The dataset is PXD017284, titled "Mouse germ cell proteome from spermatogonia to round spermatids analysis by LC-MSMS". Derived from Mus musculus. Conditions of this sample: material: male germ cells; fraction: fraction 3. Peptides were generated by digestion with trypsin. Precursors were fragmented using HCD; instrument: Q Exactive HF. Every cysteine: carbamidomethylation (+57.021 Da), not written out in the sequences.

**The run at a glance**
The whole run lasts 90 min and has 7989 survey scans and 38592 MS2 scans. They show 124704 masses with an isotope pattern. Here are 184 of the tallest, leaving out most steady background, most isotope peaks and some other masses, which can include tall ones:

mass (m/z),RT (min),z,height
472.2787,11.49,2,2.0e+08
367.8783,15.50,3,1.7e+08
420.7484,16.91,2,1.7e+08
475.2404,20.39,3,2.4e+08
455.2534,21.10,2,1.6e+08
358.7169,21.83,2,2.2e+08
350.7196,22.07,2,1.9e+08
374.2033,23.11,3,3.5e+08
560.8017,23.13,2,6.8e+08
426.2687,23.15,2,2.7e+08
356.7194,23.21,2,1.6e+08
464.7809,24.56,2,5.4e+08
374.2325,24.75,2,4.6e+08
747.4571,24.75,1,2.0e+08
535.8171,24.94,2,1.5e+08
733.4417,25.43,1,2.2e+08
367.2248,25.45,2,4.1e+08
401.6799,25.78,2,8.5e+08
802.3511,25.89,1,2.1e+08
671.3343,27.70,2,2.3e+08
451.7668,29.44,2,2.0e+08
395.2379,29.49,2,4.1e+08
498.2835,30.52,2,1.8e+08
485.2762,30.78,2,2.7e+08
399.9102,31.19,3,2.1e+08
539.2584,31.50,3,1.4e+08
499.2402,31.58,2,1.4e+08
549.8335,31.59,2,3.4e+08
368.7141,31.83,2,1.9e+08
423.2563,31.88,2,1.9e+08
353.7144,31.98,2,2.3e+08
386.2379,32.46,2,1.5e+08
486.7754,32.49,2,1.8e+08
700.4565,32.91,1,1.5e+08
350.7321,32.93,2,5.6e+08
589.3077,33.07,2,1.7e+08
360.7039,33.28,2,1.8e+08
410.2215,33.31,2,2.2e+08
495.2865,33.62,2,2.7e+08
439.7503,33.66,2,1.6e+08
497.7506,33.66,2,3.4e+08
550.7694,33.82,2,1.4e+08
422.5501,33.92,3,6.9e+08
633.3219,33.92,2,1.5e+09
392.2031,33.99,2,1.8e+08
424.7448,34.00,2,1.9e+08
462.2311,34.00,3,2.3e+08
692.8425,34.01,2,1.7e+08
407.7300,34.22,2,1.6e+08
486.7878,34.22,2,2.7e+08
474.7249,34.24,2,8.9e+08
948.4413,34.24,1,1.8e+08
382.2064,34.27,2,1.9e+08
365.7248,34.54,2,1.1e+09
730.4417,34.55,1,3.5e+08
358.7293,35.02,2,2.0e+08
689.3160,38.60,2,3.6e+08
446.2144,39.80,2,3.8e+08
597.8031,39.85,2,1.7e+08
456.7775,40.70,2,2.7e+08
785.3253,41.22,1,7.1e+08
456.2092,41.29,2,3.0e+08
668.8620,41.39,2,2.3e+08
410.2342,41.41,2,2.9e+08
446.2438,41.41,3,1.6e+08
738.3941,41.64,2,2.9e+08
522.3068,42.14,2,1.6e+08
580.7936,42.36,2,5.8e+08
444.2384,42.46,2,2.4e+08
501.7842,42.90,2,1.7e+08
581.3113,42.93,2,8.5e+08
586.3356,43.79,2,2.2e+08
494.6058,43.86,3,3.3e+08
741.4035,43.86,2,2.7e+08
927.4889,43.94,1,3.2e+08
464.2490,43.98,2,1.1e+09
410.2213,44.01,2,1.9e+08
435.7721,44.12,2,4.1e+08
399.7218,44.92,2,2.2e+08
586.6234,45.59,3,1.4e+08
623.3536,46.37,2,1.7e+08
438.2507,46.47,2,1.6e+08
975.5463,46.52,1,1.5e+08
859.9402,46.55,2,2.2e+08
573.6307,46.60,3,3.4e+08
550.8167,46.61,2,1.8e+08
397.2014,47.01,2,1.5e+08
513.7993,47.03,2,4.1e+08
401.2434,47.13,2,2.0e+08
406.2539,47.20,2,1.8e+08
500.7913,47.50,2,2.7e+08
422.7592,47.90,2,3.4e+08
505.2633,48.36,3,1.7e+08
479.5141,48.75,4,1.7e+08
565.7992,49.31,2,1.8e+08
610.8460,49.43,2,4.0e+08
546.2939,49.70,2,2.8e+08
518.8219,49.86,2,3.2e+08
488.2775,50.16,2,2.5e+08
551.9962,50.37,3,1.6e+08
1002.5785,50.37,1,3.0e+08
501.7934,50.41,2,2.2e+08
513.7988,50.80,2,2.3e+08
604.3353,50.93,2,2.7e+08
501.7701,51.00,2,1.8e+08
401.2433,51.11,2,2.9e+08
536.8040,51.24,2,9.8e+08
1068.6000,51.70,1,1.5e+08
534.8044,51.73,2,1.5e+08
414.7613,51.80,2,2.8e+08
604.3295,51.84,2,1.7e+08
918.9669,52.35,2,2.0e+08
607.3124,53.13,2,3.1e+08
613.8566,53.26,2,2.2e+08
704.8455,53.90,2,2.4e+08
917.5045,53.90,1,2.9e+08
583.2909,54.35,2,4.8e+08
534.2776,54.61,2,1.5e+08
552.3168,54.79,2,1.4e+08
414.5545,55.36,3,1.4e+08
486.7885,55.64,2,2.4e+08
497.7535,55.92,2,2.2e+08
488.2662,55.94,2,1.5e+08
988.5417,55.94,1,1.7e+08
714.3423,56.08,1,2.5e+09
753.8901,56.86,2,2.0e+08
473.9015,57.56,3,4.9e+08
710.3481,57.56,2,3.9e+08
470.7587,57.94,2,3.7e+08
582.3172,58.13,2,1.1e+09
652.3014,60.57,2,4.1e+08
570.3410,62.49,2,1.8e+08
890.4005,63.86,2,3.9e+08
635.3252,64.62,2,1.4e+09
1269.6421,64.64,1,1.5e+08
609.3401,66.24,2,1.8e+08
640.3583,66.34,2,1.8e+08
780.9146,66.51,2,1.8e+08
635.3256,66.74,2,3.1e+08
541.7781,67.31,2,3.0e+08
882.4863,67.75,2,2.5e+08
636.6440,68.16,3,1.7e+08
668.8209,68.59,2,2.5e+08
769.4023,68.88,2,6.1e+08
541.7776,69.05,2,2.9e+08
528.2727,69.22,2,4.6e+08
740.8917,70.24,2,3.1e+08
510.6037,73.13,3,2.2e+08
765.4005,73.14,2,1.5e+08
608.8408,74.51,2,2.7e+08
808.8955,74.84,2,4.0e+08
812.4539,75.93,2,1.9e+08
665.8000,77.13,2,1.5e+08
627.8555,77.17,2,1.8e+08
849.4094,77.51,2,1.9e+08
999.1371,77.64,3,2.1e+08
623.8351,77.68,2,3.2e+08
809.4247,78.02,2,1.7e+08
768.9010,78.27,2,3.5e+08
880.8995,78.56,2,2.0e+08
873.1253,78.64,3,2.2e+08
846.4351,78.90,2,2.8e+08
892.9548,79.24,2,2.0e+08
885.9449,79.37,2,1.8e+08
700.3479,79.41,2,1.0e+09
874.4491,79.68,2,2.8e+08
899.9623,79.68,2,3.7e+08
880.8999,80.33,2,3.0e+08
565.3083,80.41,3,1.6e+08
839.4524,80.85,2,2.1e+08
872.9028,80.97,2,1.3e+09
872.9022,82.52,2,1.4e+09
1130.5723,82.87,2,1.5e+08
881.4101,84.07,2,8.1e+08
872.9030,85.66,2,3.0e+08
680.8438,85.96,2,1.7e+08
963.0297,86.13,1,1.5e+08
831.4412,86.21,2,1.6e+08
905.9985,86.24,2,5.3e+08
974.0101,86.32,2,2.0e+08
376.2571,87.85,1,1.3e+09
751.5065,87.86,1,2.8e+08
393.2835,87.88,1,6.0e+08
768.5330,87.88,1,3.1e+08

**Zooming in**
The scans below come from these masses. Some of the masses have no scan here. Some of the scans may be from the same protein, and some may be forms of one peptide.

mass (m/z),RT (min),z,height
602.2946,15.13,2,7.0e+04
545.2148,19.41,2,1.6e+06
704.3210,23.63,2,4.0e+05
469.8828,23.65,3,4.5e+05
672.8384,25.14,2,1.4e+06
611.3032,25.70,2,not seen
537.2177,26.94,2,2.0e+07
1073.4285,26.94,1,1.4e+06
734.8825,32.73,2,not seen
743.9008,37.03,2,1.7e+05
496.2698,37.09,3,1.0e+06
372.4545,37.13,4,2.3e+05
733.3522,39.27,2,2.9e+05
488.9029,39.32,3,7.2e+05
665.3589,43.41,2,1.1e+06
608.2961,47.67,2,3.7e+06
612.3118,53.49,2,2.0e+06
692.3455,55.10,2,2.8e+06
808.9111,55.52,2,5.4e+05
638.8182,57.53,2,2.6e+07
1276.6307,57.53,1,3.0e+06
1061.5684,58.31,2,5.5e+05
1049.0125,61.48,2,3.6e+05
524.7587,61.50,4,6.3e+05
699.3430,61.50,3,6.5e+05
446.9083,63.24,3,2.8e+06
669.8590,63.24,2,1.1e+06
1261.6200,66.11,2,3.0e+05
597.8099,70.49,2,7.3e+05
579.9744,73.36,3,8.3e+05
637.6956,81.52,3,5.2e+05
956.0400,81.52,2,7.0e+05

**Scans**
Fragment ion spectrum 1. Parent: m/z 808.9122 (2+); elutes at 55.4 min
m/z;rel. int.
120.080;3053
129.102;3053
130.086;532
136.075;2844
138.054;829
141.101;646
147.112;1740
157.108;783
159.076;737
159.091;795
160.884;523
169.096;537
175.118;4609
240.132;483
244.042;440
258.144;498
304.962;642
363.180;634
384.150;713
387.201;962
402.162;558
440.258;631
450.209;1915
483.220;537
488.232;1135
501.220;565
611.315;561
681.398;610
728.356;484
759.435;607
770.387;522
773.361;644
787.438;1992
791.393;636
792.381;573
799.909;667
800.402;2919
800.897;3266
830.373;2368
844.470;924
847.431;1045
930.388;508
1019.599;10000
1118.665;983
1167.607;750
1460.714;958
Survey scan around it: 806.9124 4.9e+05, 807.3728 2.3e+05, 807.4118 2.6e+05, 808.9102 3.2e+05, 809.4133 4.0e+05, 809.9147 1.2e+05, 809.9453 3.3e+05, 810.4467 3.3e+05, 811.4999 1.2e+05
Top hit: RFQILEGPPESMGR - probable
Source protein: Rab GDP dissociation inhibitor alpha (Gdi1, P50396)
Peaks accounted for: 120.080 -> immonium F, 157.108 -> y1-H2O, 175.118 -> y1, 363.180 -> y3, 450.209 -> y4, 773.361 -> y7, 787.438 -> b6, 799.909 -> p-H2O^2+, 800.402 -> p-NH3^2+, 800.897 -> p-NH3^2+ iso1, 830.373 -> y8, 844.470 -> b7, 1167.607 -> b10, 1460.714 -> y13

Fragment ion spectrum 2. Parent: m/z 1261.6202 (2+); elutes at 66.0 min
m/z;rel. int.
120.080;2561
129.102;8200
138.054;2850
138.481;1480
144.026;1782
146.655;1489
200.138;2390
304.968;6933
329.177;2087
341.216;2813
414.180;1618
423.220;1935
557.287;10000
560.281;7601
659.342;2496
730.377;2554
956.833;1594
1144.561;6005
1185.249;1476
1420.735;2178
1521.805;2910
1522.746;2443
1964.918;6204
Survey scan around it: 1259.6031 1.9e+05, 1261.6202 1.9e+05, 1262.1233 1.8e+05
Top hit: AKELDPTNMTYITNQAAVHFEK at M+1 - probable
Source protein: Stress-induced-phosphoprotein 1 (Stip1, Q60864)
Peaks accounted for: 120.080 -> immonium F, 129.102 -> y1-H2O, 200.138 -> b2, 329.177 -> b3, 423.220 -> y3, 557.287 -> b5, 560.281 -> y4, 659.342 -> y5, 730.377 -> y6, 1144.561 -> y10, 1420.735 -> y12, 1964.918 -> y17

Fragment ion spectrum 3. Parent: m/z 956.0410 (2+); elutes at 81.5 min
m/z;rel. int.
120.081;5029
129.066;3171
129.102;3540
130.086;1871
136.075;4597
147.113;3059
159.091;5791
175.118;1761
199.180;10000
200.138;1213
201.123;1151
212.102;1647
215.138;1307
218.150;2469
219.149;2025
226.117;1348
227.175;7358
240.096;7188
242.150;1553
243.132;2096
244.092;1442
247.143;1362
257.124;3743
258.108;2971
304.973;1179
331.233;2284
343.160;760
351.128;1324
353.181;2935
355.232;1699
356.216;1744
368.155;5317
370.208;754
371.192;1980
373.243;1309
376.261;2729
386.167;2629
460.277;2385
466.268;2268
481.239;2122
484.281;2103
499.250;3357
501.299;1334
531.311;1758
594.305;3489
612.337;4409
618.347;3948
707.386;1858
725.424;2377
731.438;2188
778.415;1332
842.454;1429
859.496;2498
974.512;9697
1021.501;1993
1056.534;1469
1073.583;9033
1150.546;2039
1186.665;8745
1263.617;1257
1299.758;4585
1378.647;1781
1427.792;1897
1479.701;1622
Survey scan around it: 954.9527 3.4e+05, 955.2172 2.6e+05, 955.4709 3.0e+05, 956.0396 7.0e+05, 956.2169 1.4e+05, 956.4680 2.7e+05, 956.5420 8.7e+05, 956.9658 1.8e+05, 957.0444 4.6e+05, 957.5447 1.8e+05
Top hit: IIEQQLLVDQLSAELAK - confident
Source protein: Kinesin-like protein KIF27 (Kif27, Q7M6Z4)
Peaks accounted for: 129.102 -> y1-H2O, 130.086 -> y1-NH3, 147.113 -> y1, 199.180 -> a2, 200.138 -> y2-H2O, 201.123 -> y2-NH3, 215.138 -> internal IE-CO, 218.150 -> y2, 227.175 -> b2, 240.096 -> internal EQ-H2O, 242.150 -> internal QL, 243.132 -> internal IE, 244.092 -> internal DQ, 257.124 -> internal QQ, 258.108 -> internal EQ, 331.233 -> y3, 343.160 -> internal VDQ, 353.181 -> internal IEQ-H2O, 355.232 -> internal QLL, 356.216 -> b3, 368.155 -> internal EQQ-H2O, 370.208 -> internal QQL, 371.192 -> internal IEQ, 386.167 -> internal EQQ, 460.277 -> y4, 466.268 -> b4-H2O, 484.281 -> b4, 499.250 -> internal IEQQ, 531.311 -> y5, 612.337 -> b5, 618.347 -> y6, 725.424 -> b6, 731.438 -> y7, 842.454 -> y8-NH3, 859.496 -> y8, 974.512 -> y9, 1073.583 -> y10, 1186.665 -> y11, 1299.758 -> y12, 1427.792 -> y13

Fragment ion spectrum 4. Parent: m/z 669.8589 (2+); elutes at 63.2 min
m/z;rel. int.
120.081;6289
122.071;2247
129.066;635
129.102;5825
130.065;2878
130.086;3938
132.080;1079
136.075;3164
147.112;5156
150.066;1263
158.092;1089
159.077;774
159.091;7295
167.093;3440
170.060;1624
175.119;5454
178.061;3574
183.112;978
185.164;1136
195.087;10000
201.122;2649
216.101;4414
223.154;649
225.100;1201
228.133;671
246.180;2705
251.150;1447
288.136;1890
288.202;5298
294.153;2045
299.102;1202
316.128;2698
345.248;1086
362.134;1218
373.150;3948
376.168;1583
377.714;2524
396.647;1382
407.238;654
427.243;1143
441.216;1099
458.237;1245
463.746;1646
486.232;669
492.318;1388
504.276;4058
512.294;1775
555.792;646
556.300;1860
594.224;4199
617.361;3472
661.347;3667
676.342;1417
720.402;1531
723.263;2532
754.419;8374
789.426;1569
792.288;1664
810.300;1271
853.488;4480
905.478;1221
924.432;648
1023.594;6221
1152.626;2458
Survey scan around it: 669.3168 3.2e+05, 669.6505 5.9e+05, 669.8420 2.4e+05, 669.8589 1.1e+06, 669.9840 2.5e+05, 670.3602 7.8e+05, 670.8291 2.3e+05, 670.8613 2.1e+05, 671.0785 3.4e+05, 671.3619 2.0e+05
Top hit: WEGLVHISELR - confident
Source protein: ATP-dependent RNA helicase DHX8 (Dhx8, A2A4P0)
Peaks accounted for: 158.092 -> y1-NH3, 159.091 -> immonium W, 175.119 -> y1, 288.136 -> a2, 288.202 -> y2, 316.128 -> b2, 373.150 -> b3, 377.714 -> y6^2+, 407.238 -> internal GLVH, 427.243 -> y7^2+, 458.237 -> a4, 486.232 -> b4, 504.276 -> y4, 512.294 -> y9^2+, 617.361 -> y5, 661.347 -> p-NH3^2+, 754.419 -> y6, 853.488 -> y7, 1023.594 -> y9, 1152.626 -> y10

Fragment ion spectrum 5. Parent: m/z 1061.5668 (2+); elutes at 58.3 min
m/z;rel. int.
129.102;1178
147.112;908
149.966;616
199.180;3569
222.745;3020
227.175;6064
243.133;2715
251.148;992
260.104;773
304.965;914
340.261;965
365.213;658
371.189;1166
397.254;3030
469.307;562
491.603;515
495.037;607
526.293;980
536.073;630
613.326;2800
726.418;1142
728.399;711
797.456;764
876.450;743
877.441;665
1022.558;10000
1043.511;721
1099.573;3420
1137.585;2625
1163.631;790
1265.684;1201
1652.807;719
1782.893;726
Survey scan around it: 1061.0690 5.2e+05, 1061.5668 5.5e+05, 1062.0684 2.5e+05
Top hit: LILEQMQKDPQALSEHLK at M+1 - confident
Source protein: Stress-induced-phosphoprotein 1 (Stip1, Q60864)
Peaks accounted for: 129.102 -> y1-H2O, 147.112 -> y1, 199.180 -> a2, 227.175 -> b2, 243.133 -> internal LE, 251.148 -> internal HL, 260.104 -> internal QM, 340.261 -> b3, 371.189 -> internal LEQ, 397.254 -> y3, 469.307 -> b4, 526.293 -> y4, 613.326 -> y5, 726.418 -> y6, 728.399 -> b6, 797.456 -> y7, 1022.558 -> y9, 1099.573 -> b9, 1137.585 -> y10, 1265.684 -> y11

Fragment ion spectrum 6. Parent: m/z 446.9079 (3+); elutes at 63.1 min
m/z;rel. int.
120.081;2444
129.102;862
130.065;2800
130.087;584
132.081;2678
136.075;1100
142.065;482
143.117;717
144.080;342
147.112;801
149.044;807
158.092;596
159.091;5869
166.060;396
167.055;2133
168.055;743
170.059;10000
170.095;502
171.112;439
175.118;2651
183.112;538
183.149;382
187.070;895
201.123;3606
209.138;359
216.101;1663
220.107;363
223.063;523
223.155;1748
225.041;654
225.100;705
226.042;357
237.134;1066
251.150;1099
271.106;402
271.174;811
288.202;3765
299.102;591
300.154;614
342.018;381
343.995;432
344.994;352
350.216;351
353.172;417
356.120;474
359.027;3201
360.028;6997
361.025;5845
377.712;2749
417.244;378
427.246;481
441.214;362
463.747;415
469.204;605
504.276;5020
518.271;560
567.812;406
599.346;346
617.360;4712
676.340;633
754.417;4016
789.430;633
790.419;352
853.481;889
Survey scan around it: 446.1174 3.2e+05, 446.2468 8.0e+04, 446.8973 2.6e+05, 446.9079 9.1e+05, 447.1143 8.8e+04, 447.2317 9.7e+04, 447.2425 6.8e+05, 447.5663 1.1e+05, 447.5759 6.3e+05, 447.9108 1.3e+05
The same neutral mass as scan 4, at another charge and at about the same time. Recurring here: that scan's y1, y2, y4, y5, y6, y6^2+, y7 and y7^2+.
Top hit: WEGLVHISELR - confident
Source protein: ATP-dependent RNA helicase DHX8 (Dhx8, A2A4P0)
Peaks accounted for: 158.092 -> y1-NH3, 159.091 -> immonium W, 175.118 -> y1, 271.174 -> y2-NH3, 288.202 -> y2, 300.154 -> internal EGL, 350.216 -> internal LVH, 377.712 -> y6^2+, 417.244 -> y3, 427.246 -> y7^2+, 504.276 -> y4, 567.812 -> y10-H2O^2+, 599.346 -> y5-H2O, 617.360 -> y5, 754.417 -> y6, 853.481 -> y7

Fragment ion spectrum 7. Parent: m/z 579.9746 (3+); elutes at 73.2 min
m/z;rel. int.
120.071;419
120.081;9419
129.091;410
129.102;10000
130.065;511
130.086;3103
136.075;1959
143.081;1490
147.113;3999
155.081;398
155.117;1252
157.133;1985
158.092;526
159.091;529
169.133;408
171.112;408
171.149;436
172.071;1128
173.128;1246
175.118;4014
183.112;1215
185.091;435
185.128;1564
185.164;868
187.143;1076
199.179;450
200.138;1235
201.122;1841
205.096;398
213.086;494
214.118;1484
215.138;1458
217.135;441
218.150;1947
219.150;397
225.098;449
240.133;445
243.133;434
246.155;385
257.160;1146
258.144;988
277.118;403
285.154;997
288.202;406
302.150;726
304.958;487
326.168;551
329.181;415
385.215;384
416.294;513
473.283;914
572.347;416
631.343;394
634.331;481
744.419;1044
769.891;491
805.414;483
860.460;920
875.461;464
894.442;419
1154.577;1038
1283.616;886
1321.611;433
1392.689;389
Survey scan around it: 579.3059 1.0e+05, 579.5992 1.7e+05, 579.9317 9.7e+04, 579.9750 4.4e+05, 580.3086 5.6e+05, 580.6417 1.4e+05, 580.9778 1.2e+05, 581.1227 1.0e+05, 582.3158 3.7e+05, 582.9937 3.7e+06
Top hit: KAAALEFLN(deam)RFEEAK - probable
Source protein: Stress-induced-phosphoprotein 1 (Stip1, Q60864)
Peaks accounted for: 120.081 -> immonium F, 129.102 -> y1-H2O, 130.086 -> y1-NH3, 147.113 -> y1, 183.112 -> b2-NH3, 200.138 -> b2, 201.122 -> y2-NH3, 214.118 -> internal AAA, 218.150 -> y2, 219.150 -> b5-H2O^2+, 329.181 -> y3-H2O, 385.215 -> internal LN(deam)R, 769.891 -> y13^2+, 805.414 -> y14^2+, 894.442 -> y7, 1154.577 -> y9, 1283.616 -> y10

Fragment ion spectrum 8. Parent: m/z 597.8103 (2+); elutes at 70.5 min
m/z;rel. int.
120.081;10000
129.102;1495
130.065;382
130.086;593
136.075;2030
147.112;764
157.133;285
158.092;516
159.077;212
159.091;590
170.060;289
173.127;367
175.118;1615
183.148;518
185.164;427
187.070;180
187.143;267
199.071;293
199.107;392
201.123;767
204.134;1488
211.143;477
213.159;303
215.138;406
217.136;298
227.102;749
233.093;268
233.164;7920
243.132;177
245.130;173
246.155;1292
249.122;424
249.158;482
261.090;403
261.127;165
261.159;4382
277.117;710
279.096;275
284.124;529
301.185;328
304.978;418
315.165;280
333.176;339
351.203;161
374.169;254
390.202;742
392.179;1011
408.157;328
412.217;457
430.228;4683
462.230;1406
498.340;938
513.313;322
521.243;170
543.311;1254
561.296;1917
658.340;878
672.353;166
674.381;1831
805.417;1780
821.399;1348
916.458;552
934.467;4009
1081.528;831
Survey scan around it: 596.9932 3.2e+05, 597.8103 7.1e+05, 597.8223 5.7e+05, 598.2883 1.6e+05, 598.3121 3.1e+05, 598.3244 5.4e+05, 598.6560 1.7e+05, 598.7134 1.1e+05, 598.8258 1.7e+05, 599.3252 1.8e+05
Top hit: LFEMLVSEAR - confident
Source protein: FHF complex subunit HOOK-interacting protein 1B (Fhip1b, Q3U2I3)
Peaks accounted for: 120.081 -> immonium F, 158.092 -> y1-NH3, 175.118 -> y1, 185.164 -> internal LV-CO, 213.159 -> internal LV, 217.136 -> internal ML-CO, 233.093 -> internal EM-CO, 233.164 -> a2, 245.130 -> internal ML, 246.155 -> y2, 249.122 -> internal FE-CO, 261.090 -> internal EM, 261.159 -> b2, 277.117 -> internal FE, 390.202 -> b3, 408.157 -> internal FEM, 462.230 -> y4, 521.243 -> b4, 561.296 -> y5, 674.381 -> y6, 805.417 -> y7, 916.458 -> y8-H2O, 934.467 -> y8, 1081.528 -> y9
Another precursor seems to contribute: LFLYDLPEGK [z=2] - 147.112 -> y1, 204.134 -> y2, 333.176 -> y3, 430.228 -> y4, 543.311 -> y5, 658.340 -> y6, 821.399 -> y7

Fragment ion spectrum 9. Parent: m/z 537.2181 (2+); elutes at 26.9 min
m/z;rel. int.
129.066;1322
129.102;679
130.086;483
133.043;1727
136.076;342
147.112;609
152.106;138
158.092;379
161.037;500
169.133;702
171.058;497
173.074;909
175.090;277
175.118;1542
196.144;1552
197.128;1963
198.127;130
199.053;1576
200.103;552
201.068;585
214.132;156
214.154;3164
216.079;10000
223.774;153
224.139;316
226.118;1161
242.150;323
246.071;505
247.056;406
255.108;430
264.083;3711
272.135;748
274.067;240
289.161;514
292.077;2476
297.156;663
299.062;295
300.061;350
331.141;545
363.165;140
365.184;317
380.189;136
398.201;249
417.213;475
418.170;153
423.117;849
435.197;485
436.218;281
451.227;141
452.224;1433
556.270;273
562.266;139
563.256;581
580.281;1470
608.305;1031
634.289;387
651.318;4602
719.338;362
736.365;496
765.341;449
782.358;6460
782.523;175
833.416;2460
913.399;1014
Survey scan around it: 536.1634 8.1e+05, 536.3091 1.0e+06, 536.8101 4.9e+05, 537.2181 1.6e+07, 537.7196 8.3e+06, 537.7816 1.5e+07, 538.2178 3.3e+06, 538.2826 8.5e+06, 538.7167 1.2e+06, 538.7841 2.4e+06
Top hit: CMMAQYNR - confident
Source protein: Stress-induced-phosphoprotein 1 (Stip1, Q60864)
Peaks accounted for: 133.043 -> a1, 136.076 -> immonium Y, 158.092 -> y1-NH3, 175.118 -> y1, 200.103 -> internal AQ, 264.083 -> a2, 272.135 -> y2-NH3, 274.067 -> b2-H2O, 289.161 -> y2, 292.077 -> b2, 331.141 -> internal MAQ, 363.165 -> internal AQY, 423.117 -> b3, 435.197 -> y3-NH3, 452.224 -> y3, 563.256 -> y4-NH3, 580.281 -> y4, 634.289 -> y5-NH3, 651.318 -> y5, 782.358 -> y6, 913.399 -> y7
Another precursor seems to contribute: QIPQATASMK [z=2] - 147.112 -> y1, 242.150 -> b2, 365.184 -> y3, 436.218 -> y4, 608.305 -> y6, 736.365 -> y7, 833.416 -> y8

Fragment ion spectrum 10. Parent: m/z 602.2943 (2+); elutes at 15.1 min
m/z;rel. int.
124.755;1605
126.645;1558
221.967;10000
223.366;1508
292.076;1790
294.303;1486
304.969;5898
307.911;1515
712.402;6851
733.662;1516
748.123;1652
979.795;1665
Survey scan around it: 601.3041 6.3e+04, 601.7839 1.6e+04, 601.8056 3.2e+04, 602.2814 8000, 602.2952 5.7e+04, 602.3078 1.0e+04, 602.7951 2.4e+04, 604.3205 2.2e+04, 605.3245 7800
Top hit: MCSIPPKNEK - possible
Source protein: Calcium-regulated heat stable protein 1 (Carhsp1, Q9CR86), if the peptide is right
Peaks accounted for: 292.076 -> b2, 712.402 -> y6

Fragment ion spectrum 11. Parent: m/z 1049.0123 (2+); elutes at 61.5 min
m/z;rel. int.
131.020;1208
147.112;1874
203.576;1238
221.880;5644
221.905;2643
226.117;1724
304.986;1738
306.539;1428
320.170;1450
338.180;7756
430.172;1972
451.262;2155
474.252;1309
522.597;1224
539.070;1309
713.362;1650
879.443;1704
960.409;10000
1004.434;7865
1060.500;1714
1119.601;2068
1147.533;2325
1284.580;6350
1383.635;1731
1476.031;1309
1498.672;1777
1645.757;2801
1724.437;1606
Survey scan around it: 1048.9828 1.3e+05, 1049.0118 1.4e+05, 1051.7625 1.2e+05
Top hit: VTHLFDVHSLEQSEMAPR at M+1 - probable
Source protein: Ubiquitin carboxyl-terminal hydrolase 30 (Usp30, A0A0G2JDF7)
Peaks accounted for: 320.170 -> b3-H2O, 338.180 -> b3, 451.262 -> b4, 474.252 -> y4, 713.362 -> b6, 1060.500 -> y9, 1147.533 -> y10, 1284.580 -> y11, 1383.635 -> y12, 1498.672 -> y13, 1645.757 -> y14

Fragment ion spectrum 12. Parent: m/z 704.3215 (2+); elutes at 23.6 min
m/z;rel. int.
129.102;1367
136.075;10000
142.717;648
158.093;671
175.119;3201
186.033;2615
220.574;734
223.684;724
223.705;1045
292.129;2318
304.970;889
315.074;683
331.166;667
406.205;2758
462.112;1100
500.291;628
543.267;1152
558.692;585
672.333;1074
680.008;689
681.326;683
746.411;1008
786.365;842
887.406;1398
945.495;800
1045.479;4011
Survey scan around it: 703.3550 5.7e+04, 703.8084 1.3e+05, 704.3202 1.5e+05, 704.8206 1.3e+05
Top hit: GAYAGTTGWHGSSR - confident
Source protein: Vasculin-like protein 1 (Gpbp1l1, Q6NZP2)
Peaks accounted for: 136.075 -> immonium Y, 158.093 -> y1-NH3, 175.119 -> y1, 292.129 -> b3, 406.205 -> y4, 543.267 -> y5, 786.365 -> y7, 887.406 -> y8, 1045.479 -> y10

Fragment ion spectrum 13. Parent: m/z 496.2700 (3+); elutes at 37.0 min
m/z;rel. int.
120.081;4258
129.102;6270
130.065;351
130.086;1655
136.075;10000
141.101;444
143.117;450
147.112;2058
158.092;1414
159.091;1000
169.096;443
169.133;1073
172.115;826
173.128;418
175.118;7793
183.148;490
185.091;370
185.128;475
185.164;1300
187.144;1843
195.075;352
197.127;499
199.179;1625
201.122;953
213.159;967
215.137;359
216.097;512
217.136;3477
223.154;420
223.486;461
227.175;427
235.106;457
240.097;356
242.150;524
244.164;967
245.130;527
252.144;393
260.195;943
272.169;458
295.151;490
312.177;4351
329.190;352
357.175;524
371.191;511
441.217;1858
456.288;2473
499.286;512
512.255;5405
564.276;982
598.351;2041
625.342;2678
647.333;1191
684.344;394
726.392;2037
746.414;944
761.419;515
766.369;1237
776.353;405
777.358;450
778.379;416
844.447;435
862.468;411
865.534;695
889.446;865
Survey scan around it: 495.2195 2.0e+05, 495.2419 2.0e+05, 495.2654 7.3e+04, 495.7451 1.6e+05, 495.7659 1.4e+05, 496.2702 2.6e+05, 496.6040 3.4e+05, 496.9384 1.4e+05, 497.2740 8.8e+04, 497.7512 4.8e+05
Top hit: KLQEVYTLAEHR - confident
Source protein: Importin-8 (Ipo8, Q7TMY7)
Peaks accounted for: 136.075 -> immonium Y, 158.092 -> y1-NH3, 175.118 -> y1, 185.128 -> internal LA, 187.144 -> internal TL-CO, 197.127 -> internal TL-H2O, 215.137 -> internal TL, 242.150 -> internal LQ, 295.151 -> y2-NH3, 312.177 -> y2, 357.175 -> internal QEV, 371.191 -> internal LQE, 441.217 -> y3, 499.286 -> b4, 512.255 -> y4, 598.351 -> b5, 625.342 -> y5, 726.392 -> y6, 761.419 -> b6, 844.447 -> b7-H2O, 862.468 -> b7, 889.446 -> y7

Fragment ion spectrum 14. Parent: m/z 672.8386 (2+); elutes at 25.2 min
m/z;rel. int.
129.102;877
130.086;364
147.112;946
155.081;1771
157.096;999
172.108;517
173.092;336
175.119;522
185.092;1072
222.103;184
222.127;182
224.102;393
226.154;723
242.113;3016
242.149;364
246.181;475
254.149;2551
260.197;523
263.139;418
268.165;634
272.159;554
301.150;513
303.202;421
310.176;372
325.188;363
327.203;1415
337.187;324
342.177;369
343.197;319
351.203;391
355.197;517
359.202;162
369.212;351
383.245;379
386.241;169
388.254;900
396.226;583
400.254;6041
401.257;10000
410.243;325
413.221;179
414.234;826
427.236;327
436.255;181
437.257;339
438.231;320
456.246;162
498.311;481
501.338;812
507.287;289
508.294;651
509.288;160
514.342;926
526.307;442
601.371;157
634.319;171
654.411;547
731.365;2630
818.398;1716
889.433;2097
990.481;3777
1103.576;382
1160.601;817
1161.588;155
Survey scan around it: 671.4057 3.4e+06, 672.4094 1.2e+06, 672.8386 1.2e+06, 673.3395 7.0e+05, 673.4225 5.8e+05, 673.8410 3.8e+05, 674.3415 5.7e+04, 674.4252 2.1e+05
Top hit: SPGLTASPTSSPSR - confident
Source protein: FHF complex subunit HOOK-interacting protein 1B (Fhip1b, Q3U2I3)
Peaks accounted for: 157.096 -> a2, 175.119 -> y1, 185.092 -> b2, 224.102 -> b3-H2O, 242.113 -> b3, 254.149 -> internal GLT-H2O, 268.165 -> internal PGL, 272.159 -> internal GLT, 327.203 -> a4, 337.187 -> b4-H2O, 342.177 -> y3-NH3, 343.197 -> internal GLTA, 355.197 -> b4, 359.202 -> y3, 369.212 -> internal PGLT, 438.231 -> b5-H2O, 456.246 -> b5, 634.319 -> y6, 731.365 -> y7, 818.398 -> y8, 889.433 -> y9, 990.481 -> y10, 1103.576 -> y11, 1160.601 -> y12

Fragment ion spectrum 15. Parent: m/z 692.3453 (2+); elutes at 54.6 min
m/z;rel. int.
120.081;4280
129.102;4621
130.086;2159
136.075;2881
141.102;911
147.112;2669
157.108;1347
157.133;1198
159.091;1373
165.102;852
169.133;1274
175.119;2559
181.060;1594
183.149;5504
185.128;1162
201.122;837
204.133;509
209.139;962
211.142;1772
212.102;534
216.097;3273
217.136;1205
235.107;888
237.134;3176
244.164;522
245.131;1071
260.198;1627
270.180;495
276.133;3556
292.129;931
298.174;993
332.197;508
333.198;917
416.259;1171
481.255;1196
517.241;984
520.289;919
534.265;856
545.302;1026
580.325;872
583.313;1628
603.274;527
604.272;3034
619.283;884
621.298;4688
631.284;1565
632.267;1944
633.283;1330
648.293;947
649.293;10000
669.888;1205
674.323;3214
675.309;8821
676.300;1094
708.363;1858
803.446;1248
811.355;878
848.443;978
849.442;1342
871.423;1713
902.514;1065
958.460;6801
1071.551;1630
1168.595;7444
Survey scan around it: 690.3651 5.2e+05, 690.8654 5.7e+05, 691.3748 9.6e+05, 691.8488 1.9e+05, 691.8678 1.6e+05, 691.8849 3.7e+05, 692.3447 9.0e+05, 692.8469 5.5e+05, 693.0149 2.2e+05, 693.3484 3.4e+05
Top hit: SQPLSYYEAAVR - confident
Source protein: Pseudouridylate synthase RPUSD2 (Rpusd2, Q149F1)
Peaks accounted for: 136.075 -> immonium Y, 157.108 -> y1-H2O, 175.119 -> y1, 216.097 -> b2, 298.174 -> internal PLS, 416.259 -> y4, 545.302 -> y5, 708.363 -> y6, 871.423 -> y7, 958.460 -> y8, 1071.551 -> y9, 1168.595 -> y10

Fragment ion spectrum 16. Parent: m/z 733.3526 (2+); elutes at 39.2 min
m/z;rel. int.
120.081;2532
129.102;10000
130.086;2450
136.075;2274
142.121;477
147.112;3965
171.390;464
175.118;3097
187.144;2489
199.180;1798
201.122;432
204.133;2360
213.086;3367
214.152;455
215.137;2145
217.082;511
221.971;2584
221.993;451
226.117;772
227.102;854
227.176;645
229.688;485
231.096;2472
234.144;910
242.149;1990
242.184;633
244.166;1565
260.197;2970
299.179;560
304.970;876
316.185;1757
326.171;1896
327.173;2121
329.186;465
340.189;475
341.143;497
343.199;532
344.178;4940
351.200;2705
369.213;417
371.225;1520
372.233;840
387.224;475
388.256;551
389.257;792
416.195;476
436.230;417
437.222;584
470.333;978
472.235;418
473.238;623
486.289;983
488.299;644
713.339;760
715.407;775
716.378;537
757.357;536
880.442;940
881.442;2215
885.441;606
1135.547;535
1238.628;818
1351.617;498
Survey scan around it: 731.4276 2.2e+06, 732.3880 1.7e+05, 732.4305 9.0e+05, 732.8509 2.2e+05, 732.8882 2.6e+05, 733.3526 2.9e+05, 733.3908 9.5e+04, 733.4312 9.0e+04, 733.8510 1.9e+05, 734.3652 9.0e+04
Top hit: ITDSYKQYDFGK at M+1 - confident
Source protein: Isoleucine--tRNA ligase, mitochondrial (Iars2, Q8BIJ6)
Peaks accounted for: 120.081 -> immonium F, 129.102 -> y1-H2O, 130.086 -> y1-NH3, 136.075 -> immonium Y, 147.112 -> y1, 187.144 -> a2, 204.133 -> y2, 215.137 -> b2, 351.200 -> y3, 757.357 -> y6, 885.441 -> y7, 1135.547 -> y9, 1351.617 -> y11

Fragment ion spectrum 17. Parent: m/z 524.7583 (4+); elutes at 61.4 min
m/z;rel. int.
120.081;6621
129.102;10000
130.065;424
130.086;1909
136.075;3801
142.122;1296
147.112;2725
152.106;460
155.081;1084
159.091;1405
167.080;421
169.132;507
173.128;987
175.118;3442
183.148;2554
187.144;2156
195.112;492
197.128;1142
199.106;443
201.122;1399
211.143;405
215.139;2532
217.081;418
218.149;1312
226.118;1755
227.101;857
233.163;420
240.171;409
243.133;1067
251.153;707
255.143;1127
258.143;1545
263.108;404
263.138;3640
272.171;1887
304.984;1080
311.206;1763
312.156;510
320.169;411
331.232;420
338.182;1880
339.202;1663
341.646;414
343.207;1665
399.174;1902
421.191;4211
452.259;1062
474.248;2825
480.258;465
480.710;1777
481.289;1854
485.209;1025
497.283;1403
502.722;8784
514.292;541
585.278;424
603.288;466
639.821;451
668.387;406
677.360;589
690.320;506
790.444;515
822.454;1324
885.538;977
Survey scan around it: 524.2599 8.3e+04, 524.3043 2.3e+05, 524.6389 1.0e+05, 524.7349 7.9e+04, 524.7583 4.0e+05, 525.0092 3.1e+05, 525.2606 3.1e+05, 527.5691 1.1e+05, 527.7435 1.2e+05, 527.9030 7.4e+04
Top hit: VTHLFDVHSLEQSEMAPR - confident
Source protein: Ubiquitin carboxyl-terminal hydrolase 30 (Usp30, A0A0G2JDF7)
Peaks accounted for: 120.081 -> immonium F, 173.128 -> a2, 175.118 -> y1, 201.122 -> b2, 255.143 -> y2-NH3, 272.171 -> y2, 320.169 -> b3-H2O, 338.182 -> b3, 343.207 -> y3, 474.248 -> y4, 585.278 -> b15^3+, 603.288 -> y5, 639.821 -> b11^2+, 690.320 -> y6

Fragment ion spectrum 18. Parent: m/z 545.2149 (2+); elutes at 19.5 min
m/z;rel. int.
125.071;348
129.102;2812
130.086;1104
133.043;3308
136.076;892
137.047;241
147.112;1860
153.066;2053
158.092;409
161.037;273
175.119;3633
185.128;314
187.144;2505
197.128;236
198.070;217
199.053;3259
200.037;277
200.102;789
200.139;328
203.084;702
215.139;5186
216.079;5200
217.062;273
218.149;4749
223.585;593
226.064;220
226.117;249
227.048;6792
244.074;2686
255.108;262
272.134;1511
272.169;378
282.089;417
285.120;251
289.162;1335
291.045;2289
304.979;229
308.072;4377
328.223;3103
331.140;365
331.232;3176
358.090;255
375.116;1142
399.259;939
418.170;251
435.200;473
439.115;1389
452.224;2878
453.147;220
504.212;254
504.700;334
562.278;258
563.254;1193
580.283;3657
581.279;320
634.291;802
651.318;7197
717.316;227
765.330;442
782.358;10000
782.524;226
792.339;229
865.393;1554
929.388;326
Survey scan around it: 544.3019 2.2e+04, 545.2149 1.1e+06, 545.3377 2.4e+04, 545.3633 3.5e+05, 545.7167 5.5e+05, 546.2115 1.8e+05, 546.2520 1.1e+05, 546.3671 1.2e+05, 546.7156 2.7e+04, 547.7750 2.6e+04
Relative to scan 9, this peptide measures about 15.99 Da heavier. Recurring here: that scan's y1, y2, y3, y4, y5 and y6. Shifted by that mass: that scan's b2 to 308.072, b3 to 439.115, y7 to 929.388.
Top hit: CM(ox)MAQYNR - confident
Source protein: Stress-induced-phosphoprotein 1 (Stip1, Q60864)
Peaks accounted for: 133.043 -> a1, 136.076 -> immonium Y, 158.092 -> y1-NH3, 175.119 -> y1, 200.102 -> internal AQ, 203.084 -> internal MA, 244.074 -> b2-CH4SO, 272.134 -> y2-NH3, 289.162 -> y2, 308.072 -> b2, 331.140 -> internal MAQ, 375.116 -> b3-CH4SO, 435.200 -> y3-NH3, 439.115 -> b3, 452.224 -> y3, 563.254 -> y4-NH3, 580.283 -> y4, 634.291 -> y5-NH3, 651.318 -> y5, 765.330 -> y6-NH3, 782.358 -> y6, 865.393 -> y7-CH4SO, 929.388 -> y7

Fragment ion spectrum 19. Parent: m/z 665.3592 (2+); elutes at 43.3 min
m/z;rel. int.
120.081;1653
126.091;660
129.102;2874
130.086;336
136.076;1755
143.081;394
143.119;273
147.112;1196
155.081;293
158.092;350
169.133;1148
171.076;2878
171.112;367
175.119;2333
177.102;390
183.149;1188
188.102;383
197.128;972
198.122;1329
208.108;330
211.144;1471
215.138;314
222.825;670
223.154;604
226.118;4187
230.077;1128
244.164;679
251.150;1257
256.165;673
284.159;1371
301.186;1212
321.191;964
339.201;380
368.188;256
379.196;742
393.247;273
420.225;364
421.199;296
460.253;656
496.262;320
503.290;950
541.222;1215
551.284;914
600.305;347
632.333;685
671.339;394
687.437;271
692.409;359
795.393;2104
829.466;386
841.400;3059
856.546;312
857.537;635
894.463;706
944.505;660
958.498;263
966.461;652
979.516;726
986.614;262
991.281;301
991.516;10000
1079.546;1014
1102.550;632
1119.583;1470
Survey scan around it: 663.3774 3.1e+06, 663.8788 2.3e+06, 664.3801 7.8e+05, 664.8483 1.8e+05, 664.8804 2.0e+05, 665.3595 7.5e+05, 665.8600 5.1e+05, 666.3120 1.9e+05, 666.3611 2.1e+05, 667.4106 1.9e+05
Top hit: LPQPVYETVQR - confident
Source protein: tRNA-dihydrouridine(20) synthase [NAD(P)+]-like (Dus2, Q9D7B1)
Peaks accounted for: 136.076 -> immonium Y, 158.092 -> y1-NH3, 175.119 -> y1, 183.149 -> a2, 211.144 -> b2, 321.191 -> b3-H2O, 339.201 -> b3, 496.262 -> y8^2+, 503.290 -> y4, 551.284 -> y9-H2O^2+, 600.305 -> y10-NH3^2+, 632.333 -> y5, 795.393 -> y6, 894.463 -> y7, 991.516 -> y8, 1102.550 -> y9-NH3, 1119.583 -> y9

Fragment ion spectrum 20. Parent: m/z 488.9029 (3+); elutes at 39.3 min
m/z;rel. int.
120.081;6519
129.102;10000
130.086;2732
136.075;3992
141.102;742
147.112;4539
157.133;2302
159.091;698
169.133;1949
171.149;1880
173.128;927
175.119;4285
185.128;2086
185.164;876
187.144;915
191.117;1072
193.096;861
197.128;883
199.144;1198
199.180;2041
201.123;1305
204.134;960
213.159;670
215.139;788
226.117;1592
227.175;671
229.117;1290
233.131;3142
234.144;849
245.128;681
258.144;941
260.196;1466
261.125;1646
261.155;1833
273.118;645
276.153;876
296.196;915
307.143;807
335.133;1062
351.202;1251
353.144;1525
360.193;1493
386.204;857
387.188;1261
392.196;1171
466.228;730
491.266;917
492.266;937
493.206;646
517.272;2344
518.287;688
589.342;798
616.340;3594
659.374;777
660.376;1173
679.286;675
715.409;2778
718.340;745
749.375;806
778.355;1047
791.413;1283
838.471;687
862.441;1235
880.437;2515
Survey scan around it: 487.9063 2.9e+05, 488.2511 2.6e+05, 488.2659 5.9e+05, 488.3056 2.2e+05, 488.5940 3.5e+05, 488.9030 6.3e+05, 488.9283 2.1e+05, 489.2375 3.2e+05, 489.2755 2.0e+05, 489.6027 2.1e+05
Top hit: ITDSYKQYDFGK - probable
Source protein: Isoleucine--tRNA ligase, mitochondrial (Iars2, Q8BIJ6)
Peaks accounted for: 120.081 -> immonium F, 129.102 -> y1-H2O, 130.086 -> y1-NH3, 136.075 -> immonium Y, 147.112 -> y1, 187.144 -> a2, 197.128 -> b2-H2O, 204.134 -> y2, 215.139 -> b2, 351.202 -> y3, 466.228 -> y4

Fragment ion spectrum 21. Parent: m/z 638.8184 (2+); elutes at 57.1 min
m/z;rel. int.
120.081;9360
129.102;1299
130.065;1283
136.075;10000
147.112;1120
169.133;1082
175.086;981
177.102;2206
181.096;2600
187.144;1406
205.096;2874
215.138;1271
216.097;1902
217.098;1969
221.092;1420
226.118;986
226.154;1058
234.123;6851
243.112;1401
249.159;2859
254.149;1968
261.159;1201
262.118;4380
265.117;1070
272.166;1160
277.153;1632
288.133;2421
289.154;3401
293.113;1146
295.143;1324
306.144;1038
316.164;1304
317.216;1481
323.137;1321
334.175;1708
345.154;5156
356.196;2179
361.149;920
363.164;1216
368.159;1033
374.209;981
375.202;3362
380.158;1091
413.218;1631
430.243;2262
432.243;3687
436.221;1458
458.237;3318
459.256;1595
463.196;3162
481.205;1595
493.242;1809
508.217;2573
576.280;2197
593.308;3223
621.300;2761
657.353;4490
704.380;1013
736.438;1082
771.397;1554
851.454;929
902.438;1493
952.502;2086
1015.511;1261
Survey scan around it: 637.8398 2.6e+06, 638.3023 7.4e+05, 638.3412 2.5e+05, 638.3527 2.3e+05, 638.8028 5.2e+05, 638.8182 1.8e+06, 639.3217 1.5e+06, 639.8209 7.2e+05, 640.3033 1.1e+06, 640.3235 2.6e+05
Top hit: NFLMNPQN(deam)GLK - confident
Source protein: Ubiquitin-like domain-containing CTD phosphatase 1 (Ublcp1, Q8BGR9)
Peaks accounted for: 120.081 -> immonium F, 129.102 -> y1-H2O, 147.112 -> y1, 234.123 -> a2, 262.118 -> b2, 317.216 -> y3, 375.202 -> b3, 432.243 -> y4, 657.353 -> y6, 771.397 -> y7, 902.438 -> y8

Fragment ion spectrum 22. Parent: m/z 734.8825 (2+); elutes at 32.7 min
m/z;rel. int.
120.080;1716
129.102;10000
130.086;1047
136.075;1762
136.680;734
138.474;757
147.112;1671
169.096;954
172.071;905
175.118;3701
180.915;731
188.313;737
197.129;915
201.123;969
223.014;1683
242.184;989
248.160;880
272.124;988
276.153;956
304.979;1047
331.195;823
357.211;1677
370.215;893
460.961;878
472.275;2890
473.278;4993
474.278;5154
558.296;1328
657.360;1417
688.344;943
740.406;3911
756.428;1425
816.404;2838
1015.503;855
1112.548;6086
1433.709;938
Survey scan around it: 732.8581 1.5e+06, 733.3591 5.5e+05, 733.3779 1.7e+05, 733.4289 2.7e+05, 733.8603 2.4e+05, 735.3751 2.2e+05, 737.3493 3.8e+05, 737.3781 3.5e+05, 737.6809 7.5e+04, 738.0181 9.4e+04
Top hit: LKDPAQGAAQWQR - probable
Source protein: Kinesin-like protein KIF27 (Kif27, Q7M6Z4)
Peaks accounted for: 175.118 -> y1, 242.184 -> b2, 357.211 -> b3, 688.344 -> y5, 816.404 -> y7, 1015.503 -> y9, 1112.548 -> y10

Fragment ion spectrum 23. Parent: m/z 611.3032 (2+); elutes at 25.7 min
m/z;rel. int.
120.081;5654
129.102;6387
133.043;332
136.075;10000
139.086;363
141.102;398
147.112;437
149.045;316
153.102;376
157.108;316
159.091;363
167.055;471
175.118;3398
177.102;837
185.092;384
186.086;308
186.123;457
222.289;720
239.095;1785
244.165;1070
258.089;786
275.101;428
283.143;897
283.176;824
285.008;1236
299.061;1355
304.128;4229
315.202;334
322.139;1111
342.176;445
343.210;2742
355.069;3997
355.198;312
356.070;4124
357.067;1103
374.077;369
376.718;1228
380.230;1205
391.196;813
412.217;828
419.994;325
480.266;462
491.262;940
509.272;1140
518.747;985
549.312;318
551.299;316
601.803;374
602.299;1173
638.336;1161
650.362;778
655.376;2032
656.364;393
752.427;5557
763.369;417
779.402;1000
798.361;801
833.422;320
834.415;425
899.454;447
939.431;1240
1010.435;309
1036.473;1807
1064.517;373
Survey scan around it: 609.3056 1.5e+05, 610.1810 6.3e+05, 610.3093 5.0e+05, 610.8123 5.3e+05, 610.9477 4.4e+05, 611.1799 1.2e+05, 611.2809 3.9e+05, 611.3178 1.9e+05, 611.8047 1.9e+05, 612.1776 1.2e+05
Top hit: GKPCETVFQR - confident
Source protein: Pseudouridylate synthase RPUSD2 (Rpusd2, Q149F1)
Peaks accounted for: 120.081 -> immonium F, 133.043 -> immonium C(cam), 157.108 -> y1-H2O, 175.118 -> y1, 186.123 -> b2, 283.176 -> b3, 518.747 -> y8^2+, 549.312 -> y4, 602.299 -> p-H2O^2+, 650.362 -> y5, 779.402 -> y6, 939.431 -> y7
Another precursor seems to contribute: KFDPMGQQTCSAHPAR [z=3] - 343.210 -> y3, 391.196 -> b3, 480.266 -> y4, 551.299 -> y5, 638.336 -> y6, 798.361 -> y7

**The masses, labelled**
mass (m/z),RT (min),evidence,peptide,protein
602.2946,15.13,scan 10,MCSIPPKNEK (uncertain),"Carhsp1, if the peptide is right"
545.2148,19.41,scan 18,CM(ox)MAQYNR,Stip1
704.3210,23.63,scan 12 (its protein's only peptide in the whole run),GAYAGTTGWHGSSR,Gpbp1l1 (rests on one peptide)
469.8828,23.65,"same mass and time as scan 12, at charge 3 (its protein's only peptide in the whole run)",GAYAGTTGWHGSSR,Gpbp1l1 (rests on one peptide)
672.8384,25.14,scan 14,SPGLTASPTSSPSR,Fhip1b
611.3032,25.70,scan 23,GKPCETVFQR,Rpusd2
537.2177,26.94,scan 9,CMMAQYNR,Stip1
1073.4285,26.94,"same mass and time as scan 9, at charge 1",CMMAQYNR,Stip1
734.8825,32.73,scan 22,LKDPAQGAAQWQR,Kif27
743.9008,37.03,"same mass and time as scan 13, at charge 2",KLQEVYTLAEHR,Ipo8
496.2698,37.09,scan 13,KLQEVYTLAEHR,Ipo8
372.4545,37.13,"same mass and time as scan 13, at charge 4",KLQEVYTLAEHR,Ipo8
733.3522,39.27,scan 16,ITDSYKQYDFGK at M+1,Iars2
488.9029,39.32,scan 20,ITDSYKQYDFGK,Iars2
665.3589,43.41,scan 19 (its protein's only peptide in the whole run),LPQPVYETVQR,Dus2 (rests on one peptide)
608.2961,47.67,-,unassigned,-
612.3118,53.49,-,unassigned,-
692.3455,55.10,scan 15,SQPLSYYEAAVR,Rpusd2
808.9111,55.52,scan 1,RFQILEGPPESMGR,Gdi1
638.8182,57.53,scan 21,NFLMNPQN(deam)GLK,Ublcp1
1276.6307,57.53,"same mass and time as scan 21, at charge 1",NFLMNPQN(deam)GLK,Ublcp1
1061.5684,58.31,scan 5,LILEQMQKDPQALSEHLK at M+1,Stip1
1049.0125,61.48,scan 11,VTHLFDVHSLEQSEMAPR at M+1,Usp30
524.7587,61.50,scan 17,VTHLFDVHSLEQSEMAPR,Usp30
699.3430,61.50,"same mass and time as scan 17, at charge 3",VTHLFDVHSLEQSEMAPR,Usp30
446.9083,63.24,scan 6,WEGLVHISELR,Dhx8
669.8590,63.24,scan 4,WEGLVHISELR,Dhx8
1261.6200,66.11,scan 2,AKELDPTNMTYITNQAAVHFEK at M+1,Stip1
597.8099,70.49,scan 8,LFEMLVSEAR,Fhip1b
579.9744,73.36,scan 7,KAAALEFLN(deam)RFEEAK,Stip1
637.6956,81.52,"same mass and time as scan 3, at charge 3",IIEQQLLVDQLSAELAK,Kif27
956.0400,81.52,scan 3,IIEQQLLVDQLSAELAK,Kif27

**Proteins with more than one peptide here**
- Scans 2, 5, 7, 9 and 18: 4 peptides of Stress-induced-phosphoprotein 1 (Stip1, Q60864). These scans cover residues 78-92, 251-272, 471-478 and 506-523 of its 543 residues.
- Scans 3 and 22: 2 peptides of Kinesin-like protein KIF27 (Kif27, Q7M6Z4). These scans cover residues 538-554 and 1224-1236 of its 1394 residues.
- Scans 8 and 14: 2 peptides of FHF complex subunit HOOK-interacting protein 1B (Fhip1b, Q3U2I3). These scans cover residues 133-142 and 523-536 of its 975 residues.
- Scans 15 and 23: 2 peptides of Pseudouridylate synthase RPUSD2 (Rpusd2, Q149F1). These scans cover residues 185-196 and 354-363 of its 553 residues.